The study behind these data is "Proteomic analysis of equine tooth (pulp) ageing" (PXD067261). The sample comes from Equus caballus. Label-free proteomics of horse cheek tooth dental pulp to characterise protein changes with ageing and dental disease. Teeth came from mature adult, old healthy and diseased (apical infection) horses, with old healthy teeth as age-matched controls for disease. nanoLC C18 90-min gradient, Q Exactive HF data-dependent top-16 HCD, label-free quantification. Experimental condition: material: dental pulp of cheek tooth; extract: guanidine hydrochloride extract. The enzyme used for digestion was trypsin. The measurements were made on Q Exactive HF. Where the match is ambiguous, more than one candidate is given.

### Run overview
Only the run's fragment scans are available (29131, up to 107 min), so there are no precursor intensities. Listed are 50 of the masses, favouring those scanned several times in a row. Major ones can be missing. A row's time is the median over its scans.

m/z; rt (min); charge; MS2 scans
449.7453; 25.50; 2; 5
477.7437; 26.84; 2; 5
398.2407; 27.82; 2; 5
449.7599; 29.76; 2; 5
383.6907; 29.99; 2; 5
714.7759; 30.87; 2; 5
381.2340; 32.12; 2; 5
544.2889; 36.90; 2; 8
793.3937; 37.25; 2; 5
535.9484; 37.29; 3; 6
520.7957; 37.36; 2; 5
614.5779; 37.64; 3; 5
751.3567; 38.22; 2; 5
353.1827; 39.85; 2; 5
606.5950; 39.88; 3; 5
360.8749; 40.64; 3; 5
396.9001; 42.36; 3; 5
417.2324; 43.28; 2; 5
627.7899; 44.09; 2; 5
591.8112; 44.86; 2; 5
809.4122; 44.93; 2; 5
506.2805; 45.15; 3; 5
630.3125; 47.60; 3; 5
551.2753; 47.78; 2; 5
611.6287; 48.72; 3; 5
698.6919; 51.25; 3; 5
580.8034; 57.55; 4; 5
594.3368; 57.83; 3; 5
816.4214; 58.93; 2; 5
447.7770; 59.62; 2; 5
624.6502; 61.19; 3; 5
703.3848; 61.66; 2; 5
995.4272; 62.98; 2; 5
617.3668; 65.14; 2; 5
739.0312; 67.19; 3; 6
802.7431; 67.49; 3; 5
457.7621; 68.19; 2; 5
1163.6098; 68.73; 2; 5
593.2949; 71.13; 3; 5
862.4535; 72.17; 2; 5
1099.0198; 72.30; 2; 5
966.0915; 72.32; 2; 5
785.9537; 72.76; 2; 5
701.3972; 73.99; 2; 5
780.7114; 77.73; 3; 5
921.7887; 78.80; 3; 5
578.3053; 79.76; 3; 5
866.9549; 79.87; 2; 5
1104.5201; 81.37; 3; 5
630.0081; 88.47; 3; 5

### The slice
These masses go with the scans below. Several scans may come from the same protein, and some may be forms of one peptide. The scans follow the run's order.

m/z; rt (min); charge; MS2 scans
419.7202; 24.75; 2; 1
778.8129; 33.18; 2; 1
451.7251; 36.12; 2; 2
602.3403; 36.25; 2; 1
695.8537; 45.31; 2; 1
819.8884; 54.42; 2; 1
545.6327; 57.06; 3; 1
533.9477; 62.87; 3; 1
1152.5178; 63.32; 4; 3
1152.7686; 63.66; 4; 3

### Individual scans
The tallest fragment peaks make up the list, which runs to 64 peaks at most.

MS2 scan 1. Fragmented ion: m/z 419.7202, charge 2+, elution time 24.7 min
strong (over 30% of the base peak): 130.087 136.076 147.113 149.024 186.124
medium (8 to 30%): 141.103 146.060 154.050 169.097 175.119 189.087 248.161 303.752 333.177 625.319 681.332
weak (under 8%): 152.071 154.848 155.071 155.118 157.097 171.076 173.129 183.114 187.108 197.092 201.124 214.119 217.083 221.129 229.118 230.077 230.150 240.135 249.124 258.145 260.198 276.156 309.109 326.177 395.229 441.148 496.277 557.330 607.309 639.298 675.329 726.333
Top hit: NVETFTK
Probability: 99%
Close rivals: none
Peak assignments:
147.113: y1+
248.161: y2+
395.229: y3+
496.277: y4+
625.319: y5+
214.119: b2+
130.087: y1-NH3+
230.150: y2-H2O+
607.309: y5-H2O+
197.092: b2-NH3+
186.124: a2+

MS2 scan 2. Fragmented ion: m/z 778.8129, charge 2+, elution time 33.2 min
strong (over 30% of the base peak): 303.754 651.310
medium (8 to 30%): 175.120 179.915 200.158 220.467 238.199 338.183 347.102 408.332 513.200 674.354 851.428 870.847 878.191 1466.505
Top hit: C[Carbamidomethyl]GEDDETVPSEYR
Probability: 90%
Close rivals: none
Peak assignments:
175.120: y1+
338.183: y2+
651.310: y5+
851.428: y7+
347.102: b3+

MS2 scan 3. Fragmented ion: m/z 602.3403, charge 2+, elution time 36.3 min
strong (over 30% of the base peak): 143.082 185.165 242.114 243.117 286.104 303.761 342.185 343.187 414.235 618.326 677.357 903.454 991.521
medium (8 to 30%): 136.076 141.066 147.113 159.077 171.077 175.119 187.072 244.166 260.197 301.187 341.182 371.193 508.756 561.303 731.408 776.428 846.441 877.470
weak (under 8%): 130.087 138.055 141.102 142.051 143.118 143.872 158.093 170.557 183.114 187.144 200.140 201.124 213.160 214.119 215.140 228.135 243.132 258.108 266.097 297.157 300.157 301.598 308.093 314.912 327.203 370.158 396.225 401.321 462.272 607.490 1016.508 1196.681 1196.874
Top hit: VLNTVTNSLSR
Probability: 99%
Close rivals: none
Peak assignments:
175.119: y1+
462.272: y4+
677.357: y6+
776.428: y7+
877.470: y8+
991.521: y9+
213.160: b2+
327.203: b3+
158.093: y1-NH3+
185.165: a2+

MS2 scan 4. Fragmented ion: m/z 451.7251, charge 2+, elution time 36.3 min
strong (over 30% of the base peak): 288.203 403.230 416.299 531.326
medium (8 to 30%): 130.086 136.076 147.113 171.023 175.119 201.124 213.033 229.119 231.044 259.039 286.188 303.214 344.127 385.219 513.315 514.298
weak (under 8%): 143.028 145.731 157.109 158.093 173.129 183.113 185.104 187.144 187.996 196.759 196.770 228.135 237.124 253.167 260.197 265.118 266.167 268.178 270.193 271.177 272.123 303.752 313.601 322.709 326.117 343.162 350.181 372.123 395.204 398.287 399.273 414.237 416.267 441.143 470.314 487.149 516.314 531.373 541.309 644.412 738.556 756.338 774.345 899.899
Top hit: C[Pyro-carbamidomethyl]DIDIRK
Probability: 75%
Close rivals: none
Peak assignments:
147.113: y1+
303.214: y2+
416.299: y3+
531.326: y4+
266.167: y4++
644.412: y5+
322.709: y5++
259.039: b2+
372.123: b3+
487.149: b4+
756.338: b6+
130.086: y1-NH3+
286.188: y2-NH3+
398.287: y3-H2O+
399.273: y3-NH3+
513.315: y4-H2O+
514.298: y4-NH3+
231.044: a2+
344.127: a3+
201.124: internal DI-CO
229.119: internal DI
270.193: internal IR
385.219: internal DIR

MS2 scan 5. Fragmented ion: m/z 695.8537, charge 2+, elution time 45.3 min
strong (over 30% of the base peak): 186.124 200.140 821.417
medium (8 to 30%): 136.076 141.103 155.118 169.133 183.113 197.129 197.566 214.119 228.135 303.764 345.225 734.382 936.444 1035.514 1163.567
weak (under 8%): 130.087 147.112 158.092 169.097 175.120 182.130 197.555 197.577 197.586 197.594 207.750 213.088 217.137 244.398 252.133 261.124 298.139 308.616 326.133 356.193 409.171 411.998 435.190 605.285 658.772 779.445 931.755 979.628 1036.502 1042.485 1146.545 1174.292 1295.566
Top hit: NIQVDSPYEIGR
Probability: 99%
Close rivals: none
Peak assignments:
175.120: y1+
345.225: y3+
734.382: y6+
821.417: y7+
936.444: y8+
1035.514: y9+
1163.567: y10+
228.135: b2+
356.193: b3+
158.092: y1-NH3+
1146.545: y10-NH3+
200.140: a2+
261.124: internal PY
136.076: Y immonium

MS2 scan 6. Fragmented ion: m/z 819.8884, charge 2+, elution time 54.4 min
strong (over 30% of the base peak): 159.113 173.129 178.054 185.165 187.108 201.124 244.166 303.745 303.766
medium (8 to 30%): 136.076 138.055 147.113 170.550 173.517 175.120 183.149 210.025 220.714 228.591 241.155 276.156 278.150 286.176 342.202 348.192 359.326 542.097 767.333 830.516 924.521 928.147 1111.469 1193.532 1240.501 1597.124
Top hit: SVVIEEFNGSDWEK
Probability: 90%
Close rivals: none
Peak assignments:
147.113: y1+
276.156: y2+
1111.469: y9+
187.108: b2+
286.176: b3+
159.113: a2+
342.202: internal VIE

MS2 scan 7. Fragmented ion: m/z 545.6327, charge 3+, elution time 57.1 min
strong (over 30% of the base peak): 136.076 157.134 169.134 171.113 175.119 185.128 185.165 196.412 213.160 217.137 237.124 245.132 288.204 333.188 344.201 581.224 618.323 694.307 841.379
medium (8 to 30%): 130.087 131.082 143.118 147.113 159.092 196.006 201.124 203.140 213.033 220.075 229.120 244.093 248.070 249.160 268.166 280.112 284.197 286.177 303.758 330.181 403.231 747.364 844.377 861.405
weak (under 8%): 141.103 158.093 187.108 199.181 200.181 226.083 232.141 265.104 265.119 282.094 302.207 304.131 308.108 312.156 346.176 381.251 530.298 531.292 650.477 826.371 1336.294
Top hit: VLAITYLNESQDLR
Probability: 99%
Close rivals: none
Peak assignments:
175.119: y1+
288.204: y2+
403.231: y3+
531.292: y4+
618.323: y5+
747.364: y6+
861.405: y7+
213.160: b2+
284.197: b3+
158.093: y1-NH3+
844.377: y7-NH3+
185.165: a2+
268.166: internal AIT-H2O
286.177: internal AIT
136.076: Y immonium

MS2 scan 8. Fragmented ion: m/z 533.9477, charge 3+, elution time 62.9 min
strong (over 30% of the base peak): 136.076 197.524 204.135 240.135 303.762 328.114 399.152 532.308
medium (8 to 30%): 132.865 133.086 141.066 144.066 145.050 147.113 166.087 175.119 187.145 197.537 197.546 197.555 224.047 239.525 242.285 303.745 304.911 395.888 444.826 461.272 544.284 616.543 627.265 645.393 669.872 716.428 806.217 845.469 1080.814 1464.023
Top hit: GTVPDDAVEALAGSLGK
Probability: 90%
Close rivals: none
Peak assignments:
147.113: y1+
204.135: y2+
461.272: y5+
532.308: y6+
645.393: y7+
716.428: y8+
845.469: y9+
141.066: b2-H2O+
240.135: b3-H2O+
328.114: internal PDD
399.152: internal PDDA
627.265: internal PDDAVE

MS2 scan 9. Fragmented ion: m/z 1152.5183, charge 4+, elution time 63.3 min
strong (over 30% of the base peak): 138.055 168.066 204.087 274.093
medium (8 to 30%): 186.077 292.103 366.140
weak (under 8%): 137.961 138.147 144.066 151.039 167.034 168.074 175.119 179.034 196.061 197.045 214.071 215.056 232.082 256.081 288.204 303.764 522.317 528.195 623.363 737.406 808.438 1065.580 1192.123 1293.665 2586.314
Top hit: LGLSFNSISAVDNGSLANTPHLR plus an N-glycan near 2223 Da; its composition is open, taking the precursor as the M+1 isotope peak
Probability: 90%
Close rivals: none
Peak assignments:
175.119: y1+
288.204: y2+
522.317: y4+
623.363: y5+
737.406: y6+
808.438: y7+
1065.580: y10+
138.055: HexNAc fragment
144.066: HexNAc fragment
168.066: HexNAc-2H2O
186.077: HexNAc-H2O
204.087: HexNAc
366.140: HexHexNAc
528.195: Hex2HexNAc
1192.123: Y0++
1293.665: Y1++
2586.314: Y1+

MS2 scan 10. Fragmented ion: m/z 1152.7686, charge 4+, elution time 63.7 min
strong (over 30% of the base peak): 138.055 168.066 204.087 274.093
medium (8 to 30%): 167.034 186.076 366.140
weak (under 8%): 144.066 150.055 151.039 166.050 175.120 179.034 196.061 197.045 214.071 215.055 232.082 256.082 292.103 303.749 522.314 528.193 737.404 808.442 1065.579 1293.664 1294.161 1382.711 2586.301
Top hit: no reliable match

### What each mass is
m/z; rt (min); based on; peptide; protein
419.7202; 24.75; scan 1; NVETFTK; RPN1
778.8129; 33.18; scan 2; C[Carbamidomethyl]GEDDETVPSEYR; CAST
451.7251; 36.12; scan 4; C[Pyro-carbamidomethyl]DIDIRK (uncertain); a variant or close relative of ACTB, if the peptide is right
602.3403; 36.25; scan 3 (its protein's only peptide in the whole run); VLNTVTNSLSR; ENTPD1 (rests on one peptide)
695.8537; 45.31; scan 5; NIQVDSPYEIGR; RPN1
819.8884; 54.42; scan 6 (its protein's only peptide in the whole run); SVVIEEFNGSDWEK; CENPV (rests on one peptide)
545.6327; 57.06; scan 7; VLAITYLNESQDLR; hrg
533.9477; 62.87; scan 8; GTVPDDAVEALAGSLGK; CAST
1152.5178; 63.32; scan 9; LGLSFNSISAVDNGSLANTPHLR with an N-glycan of about 2223 Da, composition not settled, taking the precursor as the M+1 isotope peak; DCN
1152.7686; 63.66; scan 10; not assigned; -

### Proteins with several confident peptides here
- Scans 1 and 5: 2 peptides of Dolichyl-diphosphooligosaccharide--protein glycosyltransferase subunit 1 (RPN1, A0A3Q2HGV6). These scans cover residues 183-189 and 382-393 of its 625 residues.
- Scans 2 and 8: 2 peptides of Calpastatin (CAST, A0A3Q2LD09). These scans cover residues 397-409 and 496-512 of its 785 residues.